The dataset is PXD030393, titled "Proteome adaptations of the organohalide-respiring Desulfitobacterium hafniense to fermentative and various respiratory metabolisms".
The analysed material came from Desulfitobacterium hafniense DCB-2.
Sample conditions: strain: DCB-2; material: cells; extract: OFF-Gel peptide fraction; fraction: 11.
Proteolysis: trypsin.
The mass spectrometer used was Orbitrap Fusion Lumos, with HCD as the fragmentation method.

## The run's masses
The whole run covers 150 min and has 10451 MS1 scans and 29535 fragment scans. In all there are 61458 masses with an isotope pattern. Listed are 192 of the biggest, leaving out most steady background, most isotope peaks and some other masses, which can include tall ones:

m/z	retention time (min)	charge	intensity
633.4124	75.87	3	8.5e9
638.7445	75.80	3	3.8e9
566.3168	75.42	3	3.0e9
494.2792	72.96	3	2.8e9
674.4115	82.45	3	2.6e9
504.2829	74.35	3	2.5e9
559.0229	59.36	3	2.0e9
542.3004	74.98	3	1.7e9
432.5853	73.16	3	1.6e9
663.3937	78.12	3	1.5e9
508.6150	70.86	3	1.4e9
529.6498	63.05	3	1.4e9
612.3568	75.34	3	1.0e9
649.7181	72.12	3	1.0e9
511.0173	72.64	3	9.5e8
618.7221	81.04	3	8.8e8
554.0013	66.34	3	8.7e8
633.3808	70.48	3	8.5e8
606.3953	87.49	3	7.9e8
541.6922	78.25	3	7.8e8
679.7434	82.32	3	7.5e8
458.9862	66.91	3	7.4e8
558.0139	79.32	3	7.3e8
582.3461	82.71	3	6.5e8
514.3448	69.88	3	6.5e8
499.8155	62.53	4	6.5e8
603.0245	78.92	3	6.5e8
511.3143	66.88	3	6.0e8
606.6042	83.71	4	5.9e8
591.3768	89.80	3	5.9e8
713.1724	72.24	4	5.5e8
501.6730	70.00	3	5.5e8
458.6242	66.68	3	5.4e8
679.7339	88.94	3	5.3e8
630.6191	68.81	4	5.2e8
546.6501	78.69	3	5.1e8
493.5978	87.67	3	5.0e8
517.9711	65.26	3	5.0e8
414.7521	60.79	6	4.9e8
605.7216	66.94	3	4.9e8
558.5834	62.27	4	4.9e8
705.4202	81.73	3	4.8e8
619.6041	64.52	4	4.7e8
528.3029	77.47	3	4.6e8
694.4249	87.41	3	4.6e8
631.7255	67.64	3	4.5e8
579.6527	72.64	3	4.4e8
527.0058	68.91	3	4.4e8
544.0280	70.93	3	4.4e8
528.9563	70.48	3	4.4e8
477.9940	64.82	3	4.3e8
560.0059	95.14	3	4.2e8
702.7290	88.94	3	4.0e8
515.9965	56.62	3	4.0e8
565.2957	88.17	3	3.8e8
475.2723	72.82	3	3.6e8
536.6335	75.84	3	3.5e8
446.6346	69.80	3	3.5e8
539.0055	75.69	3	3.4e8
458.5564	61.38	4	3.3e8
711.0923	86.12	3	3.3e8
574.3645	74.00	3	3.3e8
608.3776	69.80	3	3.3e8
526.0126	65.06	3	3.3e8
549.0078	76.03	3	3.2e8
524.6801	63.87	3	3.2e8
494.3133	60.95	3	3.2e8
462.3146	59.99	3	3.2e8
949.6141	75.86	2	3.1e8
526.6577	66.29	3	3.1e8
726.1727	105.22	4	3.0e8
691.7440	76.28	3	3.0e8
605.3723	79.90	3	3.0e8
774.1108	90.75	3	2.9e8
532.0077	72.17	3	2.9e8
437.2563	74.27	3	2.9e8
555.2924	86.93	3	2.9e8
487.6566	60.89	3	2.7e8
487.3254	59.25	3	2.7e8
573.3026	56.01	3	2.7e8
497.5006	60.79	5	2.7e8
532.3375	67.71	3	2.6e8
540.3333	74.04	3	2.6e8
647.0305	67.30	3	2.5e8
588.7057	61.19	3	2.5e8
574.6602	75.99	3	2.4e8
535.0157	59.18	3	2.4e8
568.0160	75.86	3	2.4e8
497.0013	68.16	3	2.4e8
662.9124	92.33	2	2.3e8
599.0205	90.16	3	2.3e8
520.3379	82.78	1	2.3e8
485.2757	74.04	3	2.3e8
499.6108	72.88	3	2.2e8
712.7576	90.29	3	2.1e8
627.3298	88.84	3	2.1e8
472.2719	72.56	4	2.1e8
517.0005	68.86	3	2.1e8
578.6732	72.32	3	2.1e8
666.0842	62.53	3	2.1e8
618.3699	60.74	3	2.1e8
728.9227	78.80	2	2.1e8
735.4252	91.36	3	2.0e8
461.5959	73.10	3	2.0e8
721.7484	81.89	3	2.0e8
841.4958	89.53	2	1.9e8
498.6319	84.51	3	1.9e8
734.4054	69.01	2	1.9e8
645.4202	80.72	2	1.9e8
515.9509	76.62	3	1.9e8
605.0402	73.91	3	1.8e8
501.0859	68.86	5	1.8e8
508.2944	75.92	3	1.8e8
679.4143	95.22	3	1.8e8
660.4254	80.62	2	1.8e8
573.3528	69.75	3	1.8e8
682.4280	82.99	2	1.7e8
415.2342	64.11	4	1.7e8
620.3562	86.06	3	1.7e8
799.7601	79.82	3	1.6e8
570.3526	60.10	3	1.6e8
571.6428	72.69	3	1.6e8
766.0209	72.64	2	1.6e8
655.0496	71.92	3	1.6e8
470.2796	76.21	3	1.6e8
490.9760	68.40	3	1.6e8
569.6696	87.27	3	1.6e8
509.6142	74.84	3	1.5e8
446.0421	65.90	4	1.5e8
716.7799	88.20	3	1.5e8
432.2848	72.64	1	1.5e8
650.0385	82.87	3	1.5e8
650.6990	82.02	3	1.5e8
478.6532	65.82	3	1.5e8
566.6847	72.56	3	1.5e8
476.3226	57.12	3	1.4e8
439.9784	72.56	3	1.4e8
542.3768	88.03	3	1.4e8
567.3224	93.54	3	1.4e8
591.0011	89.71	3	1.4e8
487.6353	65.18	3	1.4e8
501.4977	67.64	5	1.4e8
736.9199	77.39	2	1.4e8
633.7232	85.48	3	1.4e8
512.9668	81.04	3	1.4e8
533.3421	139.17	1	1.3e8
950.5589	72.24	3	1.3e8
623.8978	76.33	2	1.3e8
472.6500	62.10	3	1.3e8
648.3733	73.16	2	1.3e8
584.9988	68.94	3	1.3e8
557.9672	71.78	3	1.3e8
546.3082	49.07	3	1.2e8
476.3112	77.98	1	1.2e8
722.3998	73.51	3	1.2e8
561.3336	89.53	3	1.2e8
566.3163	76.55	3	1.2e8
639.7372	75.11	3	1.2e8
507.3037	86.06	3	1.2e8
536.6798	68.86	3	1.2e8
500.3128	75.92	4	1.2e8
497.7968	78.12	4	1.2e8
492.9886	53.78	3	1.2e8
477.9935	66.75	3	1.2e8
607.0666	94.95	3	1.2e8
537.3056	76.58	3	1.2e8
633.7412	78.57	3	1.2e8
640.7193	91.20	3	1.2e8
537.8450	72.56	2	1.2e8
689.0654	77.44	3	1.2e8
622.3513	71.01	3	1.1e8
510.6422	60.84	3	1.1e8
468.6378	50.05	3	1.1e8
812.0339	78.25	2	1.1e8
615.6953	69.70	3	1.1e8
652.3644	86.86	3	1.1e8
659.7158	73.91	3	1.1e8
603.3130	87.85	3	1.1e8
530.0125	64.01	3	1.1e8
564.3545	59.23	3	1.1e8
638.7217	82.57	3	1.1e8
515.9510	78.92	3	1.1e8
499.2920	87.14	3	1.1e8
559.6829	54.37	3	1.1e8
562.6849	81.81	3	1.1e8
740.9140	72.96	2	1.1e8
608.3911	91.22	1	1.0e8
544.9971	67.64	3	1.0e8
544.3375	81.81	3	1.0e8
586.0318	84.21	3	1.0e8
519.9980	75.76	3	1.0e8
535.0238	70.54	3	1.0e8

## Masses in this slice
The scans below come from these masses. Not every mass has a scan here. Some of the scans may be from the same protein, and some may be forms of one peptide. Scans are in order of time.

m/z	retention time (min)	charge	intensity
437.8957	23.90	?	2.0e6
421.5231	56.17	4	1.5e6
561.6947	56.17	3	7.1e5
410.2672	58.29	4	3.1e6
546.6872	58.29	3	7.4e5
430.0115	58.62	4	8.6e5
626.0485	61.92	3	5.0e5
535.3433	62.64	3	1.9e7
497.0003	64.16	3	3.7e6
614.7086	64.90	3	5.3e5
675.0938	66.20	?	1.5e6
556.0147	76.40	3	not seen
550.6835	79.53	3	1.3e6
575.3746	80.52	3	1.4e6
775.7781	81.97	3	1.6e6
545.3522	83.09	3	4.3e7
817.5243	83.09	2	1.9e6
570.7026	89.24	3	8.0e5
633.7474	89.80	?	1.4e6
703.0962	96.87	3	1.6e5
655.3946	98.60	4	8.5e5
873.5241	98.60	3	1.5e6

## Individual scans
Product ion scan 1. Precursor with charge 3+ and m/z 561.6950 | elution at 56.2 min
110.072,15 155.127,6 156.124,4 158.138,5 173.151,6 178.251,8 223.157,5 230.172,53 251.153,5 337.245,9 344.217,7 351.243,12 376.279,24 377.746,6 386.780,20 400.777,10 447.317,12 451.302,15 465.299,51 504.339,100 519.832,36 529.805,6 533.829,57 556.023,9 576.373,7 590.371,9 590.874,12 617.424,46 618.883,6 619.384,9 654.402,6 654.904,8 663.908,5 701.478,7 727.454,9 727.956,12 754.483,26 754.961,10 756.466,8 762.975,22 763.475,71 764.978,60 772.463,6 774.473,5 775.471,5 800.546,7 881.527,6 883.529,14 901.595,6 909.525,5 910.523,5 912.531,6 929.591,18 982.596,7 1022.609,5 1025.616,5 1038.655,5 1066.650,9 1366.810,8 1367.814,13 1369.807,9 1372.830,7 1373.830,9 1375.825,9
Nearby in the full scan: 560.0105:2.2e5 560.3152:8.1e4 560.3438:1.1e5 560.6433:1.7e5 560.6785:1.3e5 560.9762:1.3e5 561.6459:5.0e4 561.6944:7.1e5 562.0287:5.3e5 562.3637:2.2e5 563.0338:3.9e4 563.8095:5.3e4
Plausible peptides:
#1 (tmt)-NK(tmt)VEHIGAK(tmt) | 0.99
Protein: CRISPR-associated endoribonuclease Cas2 (cas2, B8FSL2)
Annotated peaks: 376.279 (y1 +K(tmt)), 447.317 (y2 +A), 504.339 (y3 +G), 617.424 (y4 +I), 754.483 (y5 +H), 377.746 (y5++), 883.529 (y6 +E), 982.596 (y7 +V), 344.217 (b1 +(tmt)-N), 701.478 (b2 +K(tmt)), 351.243 (b2++), 800.546 (b3 +V), 400.777 (b3++), 929.591 (b4 +E), 465.299 (b4++), 1066.650 (b5 +H), 533.829 (b5++), 590.371 (b6++ +I), 618.883 (b7++ +G), 654.402 (b8++ +A), 901.595 (a4), 1038.655 (a5), 556.023 (precursor-NH3+++), 223.157 (int. HI-CO), 251.153 (int. HI), 110.072 (imm H), 230.172 (tag ion), 590.874 (b6++ isotope), 619.384 (b7++ isotope), 654.904 (b8++ isotope)

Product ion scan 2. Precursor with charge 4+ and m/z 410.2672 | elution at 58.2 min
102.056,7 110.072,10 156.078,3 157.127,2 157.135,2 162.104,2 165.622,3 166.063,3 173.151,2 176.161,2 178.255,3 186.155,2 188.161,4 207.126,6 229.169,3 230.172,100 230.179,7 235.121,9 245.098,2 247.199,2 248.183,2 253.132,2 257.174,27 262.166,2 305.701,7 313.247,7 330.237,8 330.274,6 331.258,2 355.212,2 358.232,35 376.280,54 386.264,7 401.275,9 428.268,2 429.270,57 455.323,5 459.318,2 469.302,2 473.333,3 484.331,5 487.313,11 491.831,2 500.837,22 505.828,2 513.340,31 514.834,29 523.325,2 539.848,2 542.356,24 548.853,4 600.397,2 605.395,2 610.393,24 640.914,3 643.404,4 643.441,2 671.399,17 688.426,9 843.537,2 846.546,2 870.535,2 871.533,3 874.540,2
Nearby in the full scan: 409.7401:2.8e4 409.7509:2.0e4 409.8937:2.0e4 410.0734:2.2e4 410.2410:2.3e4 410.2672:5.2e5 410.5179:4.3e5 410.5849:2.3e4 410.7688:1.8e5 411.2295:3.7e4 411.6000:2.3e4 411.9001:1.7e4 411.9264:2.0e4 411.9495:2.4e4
Plausible peptides:
#1 (tmt)-QALEK(tmt)PHK(tmt) | 0.99
Protein: 2-succinylbenzoate--CoA ligase (menE, B8FTZ1)
Annotated peaks: 376.280 (y1 +K(tmt)), 513.340 (y2 +H), 257.174 (y2++), 610.393 (y3 +P), 305.701 (y3++), 484.331 (y4++ +K(tmt)), 548.853 (y5++ +E), 605.395 (y6++ +L), 640.914 (y7++ +A), 358.232 (b1 +(tmt)-Q), 429.270 (b2 +A), 542.356 (b3 +L), 671.399 (b4 +E), 514.834 (b5++ +K(tmt)), 539.848 (y5-H2O++), 505.828 (b5-H2O++), 330.237 (a1), 401.275 (a2), 643.404 (a4), 207.126 (int. PH-CO), 235.121 (int. PH), 455.323 (int. K(tmt)P), 459.318 (int. EK(tmt)-CO), 469.302 (int. EK(tmt)-H2O), 487.313 (int. EK(tmt)), 600.397 (int. LEK(tmt)), 102.056 (imm E), 110.072 (imm H), 230.172 (tag ion)

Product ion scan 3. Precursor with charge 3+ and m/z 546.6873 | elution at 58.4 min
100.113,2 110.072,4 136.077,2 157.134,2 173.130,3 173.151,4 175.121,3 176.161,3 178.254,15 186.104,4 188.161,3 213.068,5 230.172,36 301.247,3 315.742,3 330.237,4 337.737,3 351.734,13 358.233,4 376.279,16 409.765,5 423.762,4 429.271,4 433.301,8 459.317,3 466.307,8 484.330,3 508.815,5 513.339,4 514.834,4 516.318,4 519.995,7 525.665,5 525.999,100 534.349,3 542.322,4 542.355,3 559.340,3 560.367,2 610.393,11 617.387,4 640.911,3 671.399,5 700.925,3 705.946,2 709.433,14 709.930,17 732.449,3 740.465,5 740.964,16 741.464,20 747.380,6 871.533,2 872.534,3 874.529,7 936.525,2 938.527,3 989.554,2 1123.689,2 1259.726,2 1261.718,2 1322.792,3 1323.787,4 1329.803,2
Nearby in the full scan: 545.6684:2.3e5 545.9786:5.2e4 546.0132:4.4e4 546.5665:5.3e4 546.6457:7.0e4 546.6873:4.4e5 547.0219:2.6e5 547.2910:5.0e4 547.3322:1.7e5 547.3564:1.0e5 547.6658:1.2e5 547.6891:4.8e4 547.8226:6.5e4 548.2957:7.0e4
Same neutral mass as scan 2, in a different charge state and at about the same time. Shared peaks include that scan's b3, b4, b5++, y1, y2, y3, y4++ and y7++.
Plausible peptides:
#1 (tmt)-QALEK(tmt)PHK(tmt) | 0.90
Protein: 2-succinylbenzoate--CoA ligase (menE, B8FTZ1)
Annotated peaks: 376.279 (y1 +K(tmt)), 513.339 (y2 +H), 610.393 (y3 +P), 484.330 (y4++ +K(tmt)), 640.911 (y7++ +ALE), 358.233 (b1 +(tmt)-Q), 429.271 (b2 +A), 542.355 (b3 +L), 671.399 (b4 +E), 514.834 (b5++ +K(tmt)), 330.237 (a1), 110.072 (imm H), 230.172 (tag ion)

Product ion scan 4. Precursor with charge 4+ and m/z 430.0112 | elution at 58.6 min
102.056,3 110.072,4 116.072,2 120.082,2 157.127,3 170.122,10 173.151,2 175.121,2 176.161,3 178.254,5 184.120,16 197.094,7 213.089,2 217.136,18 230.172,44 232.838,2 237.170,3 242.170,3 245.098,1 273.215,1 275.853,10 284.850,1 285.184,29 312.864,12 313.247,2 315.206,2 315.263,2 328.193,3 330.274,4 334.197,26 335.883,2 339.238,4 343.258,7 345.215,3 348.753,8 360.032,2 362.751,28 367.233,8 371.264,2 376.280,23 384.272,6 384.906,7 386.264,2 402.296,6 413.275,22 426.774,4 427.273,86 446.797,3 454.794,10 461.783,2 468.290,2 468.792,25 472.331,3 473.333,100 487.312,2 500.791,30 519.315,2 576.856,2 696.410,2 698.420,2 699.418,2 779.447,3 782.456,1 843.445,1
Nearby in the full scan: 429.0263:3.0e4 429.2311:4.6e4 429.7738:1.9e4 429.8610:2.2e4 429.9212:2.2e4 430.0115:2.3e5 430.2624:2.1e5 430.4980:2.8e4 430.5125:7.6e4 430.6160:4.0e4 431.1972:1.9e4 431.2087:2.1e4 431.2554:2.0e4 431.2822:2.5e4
Plausible peptides:
#1 (tmt)-HK(tmt)EM(ox)PFPK(tmt) | 0.50
Protein: Beta-casein (CSN2, P02666, Bos taurus), a common contaminant, if the peptide is right
Annotated peaks: 376.280 (y1 +K(tmt)), 473.333 (y2 +P), 237.170 (y2++), 367.233 (b1 +(tmt)-H), 184.120 (b1++), 362.751 (b2++ +K(tmt)), 242.170 (b2+++), 427.273 (b3++ +E), 285.184 (b3+++), 500.791 (b4++ +M(ox)), 334.197 (b4+++), 339.238 (a1), 245.098 (int. M(ox)P), 487.312 (int. K(tmt)E), 102.056 (imm E), 110.072 (imm H), 120.082 (imm F), 230.172 (tag ion)

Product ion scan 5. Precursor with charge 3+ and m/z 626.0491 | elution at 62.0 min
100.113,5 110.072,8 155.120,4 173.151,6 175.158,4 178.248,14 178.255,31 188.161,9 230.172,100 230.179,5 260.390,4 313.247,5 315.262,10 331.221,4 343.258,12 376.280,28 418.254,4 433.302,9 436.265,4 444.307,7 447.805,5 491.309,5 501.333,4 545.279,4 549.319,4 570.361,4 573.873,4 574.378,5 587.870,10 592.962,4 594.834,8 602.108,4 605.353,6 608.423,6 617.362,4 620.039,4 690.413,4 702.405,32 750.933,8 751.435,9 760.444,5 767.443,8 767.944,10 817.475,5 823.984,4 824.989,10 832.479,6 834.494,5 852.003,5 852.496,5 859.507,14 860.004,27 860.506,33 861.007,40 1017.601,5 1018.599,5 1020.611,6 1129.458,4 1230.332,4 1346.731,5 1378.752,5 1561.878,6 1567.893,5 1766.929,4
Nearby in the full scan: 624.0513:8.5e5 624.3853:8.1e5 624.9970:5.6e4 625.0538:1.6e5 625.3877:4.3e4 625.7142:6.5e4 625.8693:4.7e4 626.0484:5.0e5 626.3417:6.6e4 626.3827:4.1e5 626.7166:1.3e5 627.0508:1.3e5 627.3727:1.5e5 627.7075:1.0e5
Plausible peptides:
#1 (tmt)-LTGTSAGK(tmt)PNDK(tmt) | 0.99
Protein: Urocanate reductase (Dhaf_1713, B8FPU5)
Annotated peaks: 376.280 (y1 +K(tmt)), 491.309 (y2 +D), 605.353 (y3 +N), 702.405 (y4 +P), 767.443 (y11++), 343.258 (b1 +(tmt)-L), 444.307 (b2 +T), 501.333 (b3 +G), 760.444 (b6 +TSA), 817.475 (b7 +G), 587.870 (b8++ +K(tmt)), 750.933 (b11++ +PND), 315.262 (a1), 230.172 (tag ion), 751.435 (b11++ isotope), 767.944 (y11++ isotope)

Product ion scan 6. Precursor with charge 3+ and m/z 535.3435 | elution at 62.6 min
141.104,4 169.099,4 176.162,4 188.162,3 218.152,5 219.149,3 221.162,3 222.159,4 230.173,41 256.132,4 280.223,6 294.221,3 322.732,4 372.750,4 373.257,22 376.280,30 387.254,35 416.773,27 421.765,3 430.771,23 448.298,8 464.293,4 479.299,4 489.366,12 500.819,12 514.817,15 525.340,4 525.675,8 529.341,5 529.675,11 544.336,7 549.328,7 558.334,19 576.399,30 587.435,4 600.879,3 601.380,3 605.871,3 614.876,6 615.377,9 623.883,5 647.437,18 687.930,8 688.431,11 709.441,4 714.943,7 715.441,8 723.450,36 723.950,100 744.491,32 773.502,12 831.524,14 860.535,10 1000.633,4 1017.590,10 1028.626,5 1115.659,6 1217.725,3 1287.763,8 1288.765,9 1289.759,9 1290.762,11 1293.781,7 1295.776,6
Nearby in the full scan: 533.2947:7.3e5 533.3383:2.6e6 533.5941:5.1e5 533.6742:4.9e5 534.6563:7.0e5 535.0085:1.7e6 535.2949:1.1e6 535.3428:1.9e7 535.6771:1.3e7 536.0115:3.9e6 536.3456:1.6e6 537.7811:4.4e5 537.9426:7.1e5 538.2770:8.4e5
Plausible peptides:
#1 (tmt)-K(tmt)GESPASLK(tmt) | 0.99
Protein: Uncharacterized protein (Dhaf_2879, B8FXI3)
Annotated peaks: 376.280 (y1 +K(tmt)), 489.366 (y2 +L), 576.399 (y3 +S), 647.437 (y4 +A), 744.491 (y5 +P), 372.750 (y5++), 831.524 (y6 +S), 1017.590 (y8 +GE), 587.435 (b1 +(tmt)-K(tmt)), 294.221 (b1++), 322.732 (b2++ +G), 773.502 (b3 +E), 387.254 (b3++), 860.535 (b4 +S), 430.771 (b4++), 479.299 (b5++ +P), 1028.626 (b6 +A), 514.817 (b6++), 1115.659 (b7 +S), 558.334 (b7++), 614.876 (b8++ +L), 421.765 (b4-H2O++), 549.328 (b7-H2O++), 605.871 (b8-H2O++), 1000.633 (a6), 529.341 (precursor-H2O+++), 141.104 (int. PA-CO), 169.099 (int. PA), 256.132 (int. SPA), 230.173 (tag ion)

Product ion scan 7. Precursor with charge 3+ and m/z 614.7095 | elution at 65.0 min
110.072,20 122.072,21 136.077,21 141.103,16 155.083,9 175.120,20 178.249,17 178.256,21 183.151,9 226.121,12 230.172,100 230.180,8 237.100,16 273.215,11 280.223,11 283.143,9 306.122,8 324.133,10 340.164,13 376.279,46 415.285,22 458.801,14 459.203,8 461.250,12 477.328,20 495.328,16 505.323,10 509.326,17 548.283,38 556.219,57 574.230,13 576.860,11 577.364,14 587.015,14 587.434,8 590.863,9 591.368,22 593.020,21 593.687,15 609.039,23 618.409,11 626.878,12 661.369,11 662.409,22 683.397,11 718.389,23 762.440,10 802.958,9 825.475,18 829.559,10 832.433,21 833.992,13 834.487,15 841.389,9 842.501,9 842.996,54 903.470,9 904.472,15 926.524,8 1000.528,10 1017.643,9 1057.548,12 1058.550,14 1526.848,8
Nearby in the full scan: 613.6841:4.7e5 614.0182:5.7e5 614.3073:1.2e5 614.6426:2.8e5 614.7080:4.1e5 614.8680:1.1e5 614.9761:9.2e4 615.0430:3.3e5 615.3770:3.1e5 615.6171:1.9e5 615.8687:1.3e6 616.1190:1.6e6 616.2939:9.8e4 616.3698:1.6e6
Plausible peptides:
#1 (tmt)-K(tmt)LESTYANTK(tmt) | 0.99
Protein: Outer membrane efflux protein (Dhaf_4480, B8FWI3)
Annotated peaks: 376.279 (y1 +K(tmt)), 477.328 (y2 +T), 591.368 (y3 +N), 662.409 (y4 +A), 825.475 (y5 +Y), 926.524 (y6 +T), 587.434 (b1 +(tmt)-K(tmt)), 829.559 (b3 +LE), 415.285 (b3++), 458.801 (b4++ +S), 1017.643 (b5 +T), 509.326 (b5++), 590.863 (b6++ +Y), 683.397 (b8++ +AN), 609.039 (precursor-NH3+++), 136.077 (imm Y), 230.172 (tag ion)

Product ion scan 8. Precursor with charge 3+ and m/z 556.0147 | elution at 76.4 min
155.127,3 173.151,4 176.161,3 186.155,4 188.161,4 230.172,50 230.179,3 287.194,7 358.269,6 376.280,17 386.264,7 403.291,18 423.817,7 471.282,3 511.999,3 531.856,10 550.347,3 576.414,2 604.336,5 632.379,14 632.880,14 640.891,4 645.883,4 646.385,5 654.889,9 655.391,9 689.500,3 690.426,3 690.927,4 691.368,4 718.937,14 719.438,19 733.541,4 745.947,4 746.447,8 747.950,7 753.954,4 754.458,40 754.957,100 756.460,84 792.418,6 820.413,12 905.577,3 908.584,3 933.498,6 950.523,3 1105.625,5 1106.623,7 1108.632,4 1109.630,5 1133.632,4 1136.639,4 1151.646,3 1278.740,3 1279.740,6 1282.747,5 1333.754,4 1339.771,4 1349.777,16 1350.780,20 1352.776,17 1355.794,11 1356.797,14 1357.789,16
Plausible peptides:
#1 (tmt)-GVW(diox)SELK(tmt)K(tmt) | 0.90
Protein: Protein translocase subunit SecE (secE, B8G1U8)
Annotated peaks: 376.280 (y1 +K(tmt)), 733.541 (y2 +K(tmt)), 423.817 (y3++ +L), 531.856 (y5++ +SE), 640.891 (y6++ +W(diox)), 690.426 (y7++ +V), 287.194 (b1 +(tmt)-G), 386.264 (b2 +V), 604.336 (b3 +W(diox)), 691.368 (b4 +S), 820.413 (b5 +E), 933.498 (b6 +L), 645.883 (b7++ +K(tmt)), 632.379 (y6-NH3++), 358.269 (a2), 792.418 (a5), 230.172 (tag ion), 632.880 (y6-NH3++ isotope), 646.385 (b7++ isotope), 690.927 (y7++ isotope)

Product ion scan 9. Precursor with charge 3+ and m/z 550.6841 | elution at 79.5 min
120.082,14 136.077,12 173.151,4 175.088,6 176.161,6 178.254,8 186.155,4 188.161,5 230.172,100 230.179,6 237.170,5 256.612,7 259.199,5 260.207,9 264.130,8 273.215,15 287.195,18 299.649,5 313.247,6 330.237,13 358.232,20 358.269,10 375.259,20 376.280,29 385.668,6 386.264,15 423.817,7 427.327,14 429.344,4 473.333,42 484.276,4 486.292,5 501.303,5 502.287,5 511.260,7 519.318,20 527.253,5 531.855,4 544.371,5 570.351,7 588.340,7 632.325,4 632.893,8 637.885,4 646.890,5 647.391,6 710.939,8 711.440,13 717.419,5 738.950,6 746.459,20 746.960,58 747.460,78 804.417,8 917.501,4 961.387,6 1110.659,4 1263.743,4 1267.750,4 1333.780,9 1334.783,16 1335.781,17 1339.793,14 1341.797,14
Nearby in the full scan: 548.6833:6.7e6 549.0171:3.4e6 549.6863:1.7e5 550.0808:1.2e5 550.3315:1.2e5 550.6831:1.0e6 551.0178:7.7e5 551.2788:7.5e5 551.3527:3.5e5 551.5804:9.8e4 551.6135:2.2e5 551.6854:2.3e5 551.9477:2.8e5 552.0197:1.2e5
Plausible peptides:
#1 (tmt)-GVW(ox)SELK(tmt)K(tmt) | 0.40
Protein: Protein translocase subunit SecE (secE, B8G1U8), if the peptide is right
Annotated peaks: 376.280 (y1 +K(tmt)), 423.817 (y3++ +LK(tmt)), 531.855 (y5++ +SE), 632.893 (y6++ +W(ox)), 287.195 (b1 +(tmt)-G), 386.264 (b2 +V), 588.340 (b3 +W(ox)), 804.417 (b5 +SE), 917.501 (b6 +L), 637.885 (b7++ +K(tmt)), 259.199 (a1), 358.269 (a2), 230.172 (tag ion)

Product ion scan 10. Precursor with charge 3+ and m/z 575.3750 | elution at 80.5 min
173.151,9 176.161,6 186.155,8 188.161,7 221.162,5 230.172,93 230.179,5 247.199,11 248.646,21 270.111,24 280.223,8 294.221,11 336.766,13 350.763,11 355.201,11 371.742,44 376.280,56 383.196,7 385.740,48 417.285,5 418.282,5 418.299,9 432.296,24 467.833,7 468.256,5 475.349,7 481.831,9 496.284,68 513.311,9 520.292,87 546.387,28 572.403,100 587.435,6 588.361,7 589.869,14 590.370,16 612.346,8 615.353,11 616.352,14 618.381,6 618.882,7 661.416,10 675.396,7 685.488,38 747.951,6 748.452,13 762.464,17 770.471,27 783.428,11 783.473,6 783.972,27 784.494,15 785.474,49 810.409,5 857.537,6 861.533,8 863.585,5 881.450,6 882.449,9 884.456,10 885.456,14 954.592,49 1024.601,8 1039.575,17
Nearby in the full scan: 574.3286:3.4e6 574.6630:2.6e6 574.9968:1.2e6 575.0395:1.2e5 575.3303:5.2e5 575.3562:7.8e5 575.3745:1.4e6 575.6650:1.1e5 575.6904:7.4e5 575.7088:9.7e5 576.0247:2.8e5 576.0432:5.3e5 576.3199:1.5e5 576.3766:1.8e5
Plausible peptides:
#1 (tmt)-K(tmt)IYVTDGLK(tmt) | 0.99
Protein: FAD:protein FMN transferase (Dhaf_1499, B8FP26)
Annotated peaks: 376.280 (y1 +K(tmt)), 546.387 (y3 +GL), 661.416 (y4 +D), 762.464 (y5 +T), 861.533 (y6 +V), 1024.601 (y7 +Y), 587.435 (b1 +(tmt)-K(tmt)), 294.221 (b1++), 350.763 (b2++ +I), 863.585 (b3 +Y), 432.296 (b3++), 481.831 (b4++ +V), 589.869 (b6++ +TD), 618.381 (b7++ +G), 230.172 (tag ion), 590.370 (b6++ isotope), 618.882 (b7++ isotope)

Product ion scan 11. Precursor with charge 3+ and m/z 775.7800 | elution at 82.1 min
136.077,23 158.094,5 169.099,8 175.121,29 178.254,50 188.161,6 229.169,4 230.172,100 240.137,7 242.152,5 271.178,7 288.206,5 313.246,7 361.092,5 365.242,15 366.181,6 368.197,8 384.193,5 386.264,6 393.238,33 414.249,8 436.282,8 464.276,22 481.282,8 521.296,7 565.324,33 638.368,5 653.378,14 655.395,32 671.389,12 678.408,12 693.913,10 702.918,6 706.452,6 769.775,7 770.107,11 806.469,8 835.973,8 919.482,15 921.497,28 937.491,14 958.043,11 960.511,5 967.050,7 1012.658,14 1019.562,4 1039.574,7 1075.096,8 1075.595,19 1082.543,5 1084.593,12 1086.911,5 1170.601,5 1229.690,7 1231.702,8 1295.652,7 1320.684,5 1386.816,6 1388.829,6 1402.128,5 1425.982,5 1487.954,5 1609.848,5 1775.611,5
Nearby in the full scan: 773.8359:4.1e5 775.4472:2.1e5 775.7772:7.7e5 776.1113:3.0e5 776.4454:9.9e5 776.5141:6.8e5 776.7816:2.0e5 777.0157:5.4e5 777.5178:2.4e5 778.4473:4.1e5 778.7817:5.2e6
Plausible peptides: no confident match

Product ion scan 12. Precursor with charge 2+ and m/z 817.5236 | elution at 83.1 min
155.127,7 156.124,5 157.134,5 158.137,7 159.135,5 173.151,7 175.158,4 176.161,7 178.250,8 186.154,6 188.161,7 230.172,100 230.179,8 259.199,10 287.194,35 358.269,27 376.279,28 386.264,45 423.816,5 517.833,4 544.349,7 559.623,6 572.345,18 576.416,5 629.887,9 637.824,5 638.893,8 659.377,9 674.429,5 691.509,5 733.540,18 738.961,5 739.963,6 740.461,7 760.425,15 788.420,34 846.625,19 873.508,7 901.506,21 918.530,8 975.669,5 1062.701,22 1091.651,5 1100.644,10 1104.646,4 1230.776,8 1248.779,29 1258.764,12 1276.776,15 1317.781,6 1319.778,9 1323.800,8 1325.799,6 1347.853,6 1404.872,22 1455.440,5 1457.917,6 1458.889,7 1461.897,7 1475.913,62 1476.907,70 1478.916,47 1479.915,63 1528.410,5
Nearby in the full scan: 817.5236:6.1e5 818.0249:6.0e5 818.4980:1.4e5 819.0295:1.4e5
Compared with scan 8, this peptide measures about 31.99 Da lighter. Recurring here: scan 8's b1, b2, y1 and y2. Shifted by that mass, divided by the ion's charge: scan 8's b3 to 572.345, b4 to 659.377, b5 to 788.420, b6 to 901.506, b7++ to 629.887.
Plausible peptides:
#1 (tmt)-GVWSELK(tmt)K(tmt) | 0.98
Protein: Protein translocase subunit SecE (secE, B8G1U8)
Annotated peaks: 376.279 (y1 +K(tmt)), 733.540 (y2 +K(tmt)), 846.625 (y3 +L), 975.669 (y4 +E), 1062.701 (y5 +S), 1248.779 (y6 +W), 1347.853 (y7 +V), 674.429 (y7++), 287.194 (b1 +(tmt)-G), 386.264 (b2 +V), 572.345 (b3 +W), 659.377 (b4 +S), 788.420 (b5 +E), 901.506 (b6 +L), 1258.764 (b7 +K(tmt)), 629.887 (b7++), 1230.776 (y6-H2O), 259.199 (a1), 358.269 (a2), 544.349 (a3), 760.425 (a5), 873.508 (a6), 230.172 (tag ion)

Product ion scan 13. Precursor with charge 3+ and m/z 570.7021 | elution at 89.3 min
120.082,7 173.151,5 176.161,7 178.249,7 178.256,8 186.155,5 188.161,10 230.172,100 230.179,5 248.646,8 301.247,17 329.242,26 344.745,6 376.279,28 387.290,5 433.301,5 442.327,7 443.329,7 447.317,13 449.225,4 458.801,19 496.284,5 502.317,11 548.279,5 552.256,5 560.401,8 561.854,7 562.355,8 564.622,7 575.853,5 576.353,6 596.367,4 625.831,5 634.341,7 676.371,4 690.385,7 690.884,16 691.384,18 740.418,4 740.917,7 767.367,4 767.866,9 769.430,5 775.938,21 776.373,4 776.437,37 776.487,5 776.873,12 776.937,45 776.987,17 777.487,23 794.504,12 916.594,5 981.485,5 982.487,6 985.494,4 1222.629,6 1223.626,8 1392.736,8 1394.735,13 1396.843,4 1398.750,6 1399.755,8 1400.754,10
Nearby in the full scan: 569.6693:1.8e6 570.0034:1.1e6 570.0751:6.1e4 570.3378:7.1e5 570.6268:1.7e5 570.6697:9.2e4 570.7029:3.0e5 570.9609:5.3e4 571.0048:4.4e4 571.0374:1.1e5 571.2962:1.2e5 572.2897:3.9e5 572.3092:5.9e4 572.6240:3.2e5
Plausible peptides:
#1 (tmt)-K(tmt)TIDSFLAK(tmt) | 0.90
Protein: Glycolate oxidase iron-sulfur subunit (Dhaf_0706, B8FVY4)
Annotated peaks: 376.279 (y1 +K(tmt)), 447.317 (y2 +A), 560.401 (y3 +L), 794.504 (y5 +SF), 344.745 (b2++ +(tmt)-K(tmt)T), 916.594 (b4 +ID), 458.801 (b4++), 502.317 (b5++ +S), 575.853 (b6++ +F), 776.487 (y5-H2O), 120.082 (imm F), 230.172 (tag ion), 576.353 (b6++ isotope)

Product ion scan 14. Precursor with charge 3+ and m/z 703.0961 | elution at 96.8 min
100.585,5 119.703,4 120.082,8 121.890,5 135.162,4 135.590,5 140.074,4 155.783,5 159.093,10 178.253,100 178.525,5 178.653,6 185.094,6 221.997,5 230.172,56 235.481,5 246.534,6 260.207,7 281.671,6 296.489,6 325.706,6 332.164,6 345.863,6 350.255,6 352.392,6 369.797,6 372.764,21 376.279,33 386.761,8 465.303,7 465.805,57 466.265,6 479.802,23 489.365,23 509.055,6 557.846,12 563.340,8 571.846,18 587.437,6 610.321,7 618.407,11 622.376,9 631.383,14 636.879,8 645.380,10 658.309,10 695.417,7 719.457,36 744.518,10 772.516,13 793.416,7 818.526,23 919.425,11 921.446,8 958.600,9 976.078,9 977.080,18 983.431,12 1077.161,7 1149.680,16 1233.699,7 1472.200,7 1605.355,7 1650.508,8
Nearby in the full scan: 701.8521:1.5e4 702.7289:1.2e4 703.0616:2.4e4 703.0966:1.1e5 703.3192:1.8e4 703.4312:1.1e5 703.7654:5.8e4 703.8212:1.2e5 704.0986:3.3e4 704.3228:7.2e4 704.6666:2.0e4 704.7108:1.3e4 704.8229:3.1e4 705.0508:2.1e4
Plausible peptides:
#1 (tmt)-K(tmt)GQWPSFVTEIK(tmt) | 0.99
Protein: Sulfite reductase, dissimilatory-type alpha subunit (Dhaf_0252, B8G0Q1)
Annotated peaks: 376.279 (y1 +K(tmt)), 489.365 (y2 +I), 618.407 (y3 +E), 719.457 (y4 +T), 818.526 (y5 +V), 1149.680 (y8 +PSF), 587.437 (b1 +(tmt)-K(tmt)), 772.516 (b3 +GQ), 386.761 (b3++), 958.600 (b4 +W), 479.802 (b4++), 571.846 (b6++ +PS), 645.380 (b7++ +F), 744.518 (a3), 332.164 (int. PSF), 120.082 (imm F), 159.093 (imm W), 230.172 (tag ion)

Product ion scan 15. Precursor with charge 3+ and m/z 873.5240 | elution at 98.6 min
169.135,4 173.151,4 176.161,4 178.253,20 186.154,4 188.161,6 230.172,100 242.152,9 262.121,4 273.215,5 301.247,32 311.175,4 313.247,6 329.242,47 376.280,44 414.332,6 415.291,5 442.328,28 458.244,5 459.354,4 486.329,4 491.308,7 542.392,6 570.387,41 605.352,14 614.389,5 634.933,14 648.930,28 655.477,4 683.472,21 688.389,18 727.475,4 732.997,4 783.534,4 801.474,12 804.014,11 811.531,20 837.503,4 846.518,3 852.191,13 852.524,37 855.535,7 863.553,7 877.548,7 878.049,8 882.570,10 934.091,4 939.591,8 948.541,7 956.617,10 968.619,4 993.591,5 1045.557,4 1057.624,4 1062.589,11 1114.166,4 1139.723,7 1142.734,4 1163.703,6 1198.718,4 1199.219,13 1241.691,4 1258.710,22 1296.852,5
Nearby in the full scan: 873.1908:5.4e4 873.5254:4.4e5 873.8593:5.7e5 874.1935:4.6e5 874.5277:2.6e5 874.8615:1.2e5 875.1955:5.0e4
Plausible peptides:
#1 (tmt)-VIQIQAGK(tmt)PVNFLM(ox)NDK(tmt) | 0.99
Protein: CoA-substrate-specific enzyme activase (Dhaf_3911, B8FSD8)
Annotated peaks: 376.280 (y1 +K(tmt)), 491.308 (y2 +D), 605.352 (y3 +N), 329.242 (b1 +(tmt)-V), 442.328 (b2 +I), 570.387 (b3 +Q), 683.472 (b4 +I), 811.531 (b5 +Q), 882.570 (b6 +A), 939.591 (b7 +G), 1296.852 (b8 +K(tmt)), 648.930 (b8++), 804.014 (b11++ +PVN), 877.548 (b12++ +F), 934.091 (b13++ +L), 688.389 (y4-CH4SO), 801.474 (y5-CH4SO), 948.541 (y6-CH4SO), 1062.589 (y7-CH4SO), 1258.710 (y9-CH4SO), 301.247 (a1), 414.332 (a2), 542.392 (a3), 655.477 (a4), 783.534 (a5), 852.191 (precursor-CH4SO+++), 242.152 (int. IQ), 262.121 (int. NF), 311.175 (int. PVN), 415.291 (int. GK(tmt)), 458.244 (int. PVNF), 486.329 (int. AGK(tmt)), 614.389 (int. QAGK(tmt)), 230.172 (tag ion), 852.524 (precursor-CH4SO+++ isotope), 878.049 (b12++ isotope)

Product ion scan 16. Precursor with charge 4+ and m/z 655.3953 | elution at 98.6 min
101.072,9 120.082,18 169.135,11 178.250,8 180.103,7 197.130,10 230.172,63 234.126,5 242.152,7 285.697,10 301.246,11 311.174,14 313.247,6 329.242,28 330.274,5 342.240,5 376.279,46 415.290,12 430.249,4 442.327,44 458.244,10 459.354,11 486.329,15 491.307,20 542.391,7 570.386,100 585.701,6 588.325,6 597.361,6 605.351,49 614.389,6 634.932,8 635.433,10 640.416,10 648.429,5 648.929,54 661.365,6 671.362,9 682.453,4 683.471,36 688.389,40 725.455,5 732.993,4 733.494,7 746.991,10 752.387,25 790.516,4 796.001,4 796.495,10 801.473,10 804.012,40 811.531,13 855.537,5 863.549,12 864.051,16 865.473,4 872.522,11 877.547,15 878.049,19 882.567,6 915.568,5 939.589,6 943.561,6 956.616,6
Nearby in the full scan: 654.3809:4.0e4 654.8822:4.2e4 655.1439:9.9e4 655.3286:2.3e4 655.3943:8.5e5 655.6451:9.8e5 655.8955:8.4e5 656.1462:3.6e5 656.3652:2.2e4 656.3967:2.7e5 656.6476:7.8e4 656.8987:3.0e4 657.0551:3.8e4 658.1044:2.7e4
The same neutral mass as scan 15, in a different charge state and at about the same time. Recurring here: scan 15's b6, b7, b8++, b11++, b12++, y1, y2 and y3.
Plausible peptides:
#1 (tmt)-VIQIQAGK(tmt)PVNFLM(ox)NDK(tmt) | 0.99
Protein: CoA-substrate-specific enzyme activase (Dhaf_3911, B8FSD8)
Annotated peaks: 376.279 (y1 +K(tmt)), 491.307 (y2 +D), 605.351 (y3 +N), 752.387 (y4 +M(ox)), 865.473 (y5 +L), 329.242 (b1 +(tmt)-V), 442.327 (b2 +I), 570.386 (b3 +Q), 683.471 (b4 +I), 811.531 (b5 +Q), 882.567 (b6 +A), 939.589 (b7 +G), 648.929 (b8++ +K(tmt)), 746.991 (b10++ +PV), 804.012 (b11++ +N), 877.547 (b12++ +F), 588.325 (y3-NH3), 688.389 (y4-CH4SO), 801.473 (y5-CH4SO), 640.416 (b8-NH3++), 301.246 (a1), 542.391 (a3), 169.135 (int. PV-CO), 197.130 (int. PV), 242.152 (int. IQ), 311.174 (int. PVN), 415.290 (int. GK(tmt)), 458.244 (int. PVNF), 486.329 (int. AGK(tmt)), 614.389 (int. QAGK(tmt)), 101.072 (imm Q), 120.082 (imm F), 230.172 (tag ion), 878.049 (b12++ isotope)

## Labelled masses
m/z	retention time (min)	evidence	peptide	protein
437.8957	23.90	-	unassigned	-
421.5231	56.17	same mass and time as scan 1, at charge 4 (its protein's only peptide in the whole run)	(tmt)-NK(tmt)VEHIGAK(tmt)	cas2 (rests on one peptide)
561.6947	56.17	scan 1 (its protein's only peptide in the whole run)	(tmt)-NK(tmt)VEHIGAK(tmt)	cas2 (rests on one peptide)
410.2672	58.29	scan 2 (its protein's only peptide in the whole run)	(tmt)-QALEK(tmt)PHK(tmt)	menE (rests on one peptide)
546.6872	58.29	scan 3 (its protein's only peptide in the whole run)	(tmt)-QALEK(tmt)PHK(tmt)	menE (rests on one peptide)
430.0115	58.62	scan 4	(tmt)-HK(tmt)EM(ox)PFPK(tmt) (uncertain)	CSN2 of Bos taurus, a contaminant, if the peptide is right
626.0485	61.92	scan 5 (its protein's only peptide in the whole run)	(tmt)-LTGTSAGK(tmt)PNDK(tmt)	Urocanate reductase (B8FPU5) (rests on one peptide)
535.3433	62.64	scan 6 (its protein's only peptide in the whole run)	(tmt)-K(tmt)GESPASLK(tmt)	Uncharacterized protein (B8FXI3) (rests on one peptide)
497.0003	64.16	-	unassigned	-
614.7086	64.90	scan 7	(tmt)-K(tmt)LESTYANTK(tmt)	Outer membrane efflux protein (B8FWI3)
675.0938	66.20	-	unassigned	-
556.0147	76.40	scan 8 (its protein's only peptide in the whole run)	(tmt)-GVW(diox)SELK(tmt)K(tmt)	secE (rests on one peptide)
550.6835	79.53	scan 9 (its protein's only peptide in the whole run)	(tmt)-GVW(ox)SELK(tmt)K(tmt) (only a guess)	secE, if the peptide is right (rests on one peptide)
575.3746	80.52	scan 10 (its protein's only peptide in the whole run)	(tmt)-K(tmt)IYVTDGLK(tmt)	FAD:protein FMN transferase (B8FP26) (rests on one peptide)
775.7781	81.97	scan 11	unassigned	-
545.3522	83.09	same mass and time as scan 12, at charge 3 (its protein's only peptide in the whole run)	(tmt)-GVWSELK(tmt)K(tmt)	secE (rests on one peptide)
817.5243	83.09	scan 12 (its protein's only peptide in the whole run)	(tmt)-GVWSELK(tmt)K(tmt)	secE (rests on one peptide)
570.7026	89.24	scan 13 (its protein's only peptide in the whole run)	(tmt)-K(tmt)TIDSFLAK(tmt)	Glycolate oxidase iron-sulfur subunit (B8FVY4) (rests on one peptide)
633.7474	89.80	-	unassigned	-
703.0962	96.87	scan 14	(tmt)-K(tmt)GQWPSFVTEIK(tmt)	Sulfite reductase, dissimilatory-type alpha subunit (B8G0Q1)
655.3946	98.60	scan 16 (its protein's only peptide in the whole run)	(tmt)-VIQIQAGK(tmt)PVNFLM(ox)NDK(tmt)	CoA-substrate-specific enzyme activase (B8FSD8) (rests on one peptide)
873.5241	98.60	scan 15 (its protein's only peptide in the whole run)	(tmt)-VIQIQAGK(tmt)PVNFLM(ox)NDK(tmt)	CoA-substrate-specific enzyme activase (B8FSD8) (rests on one peptide)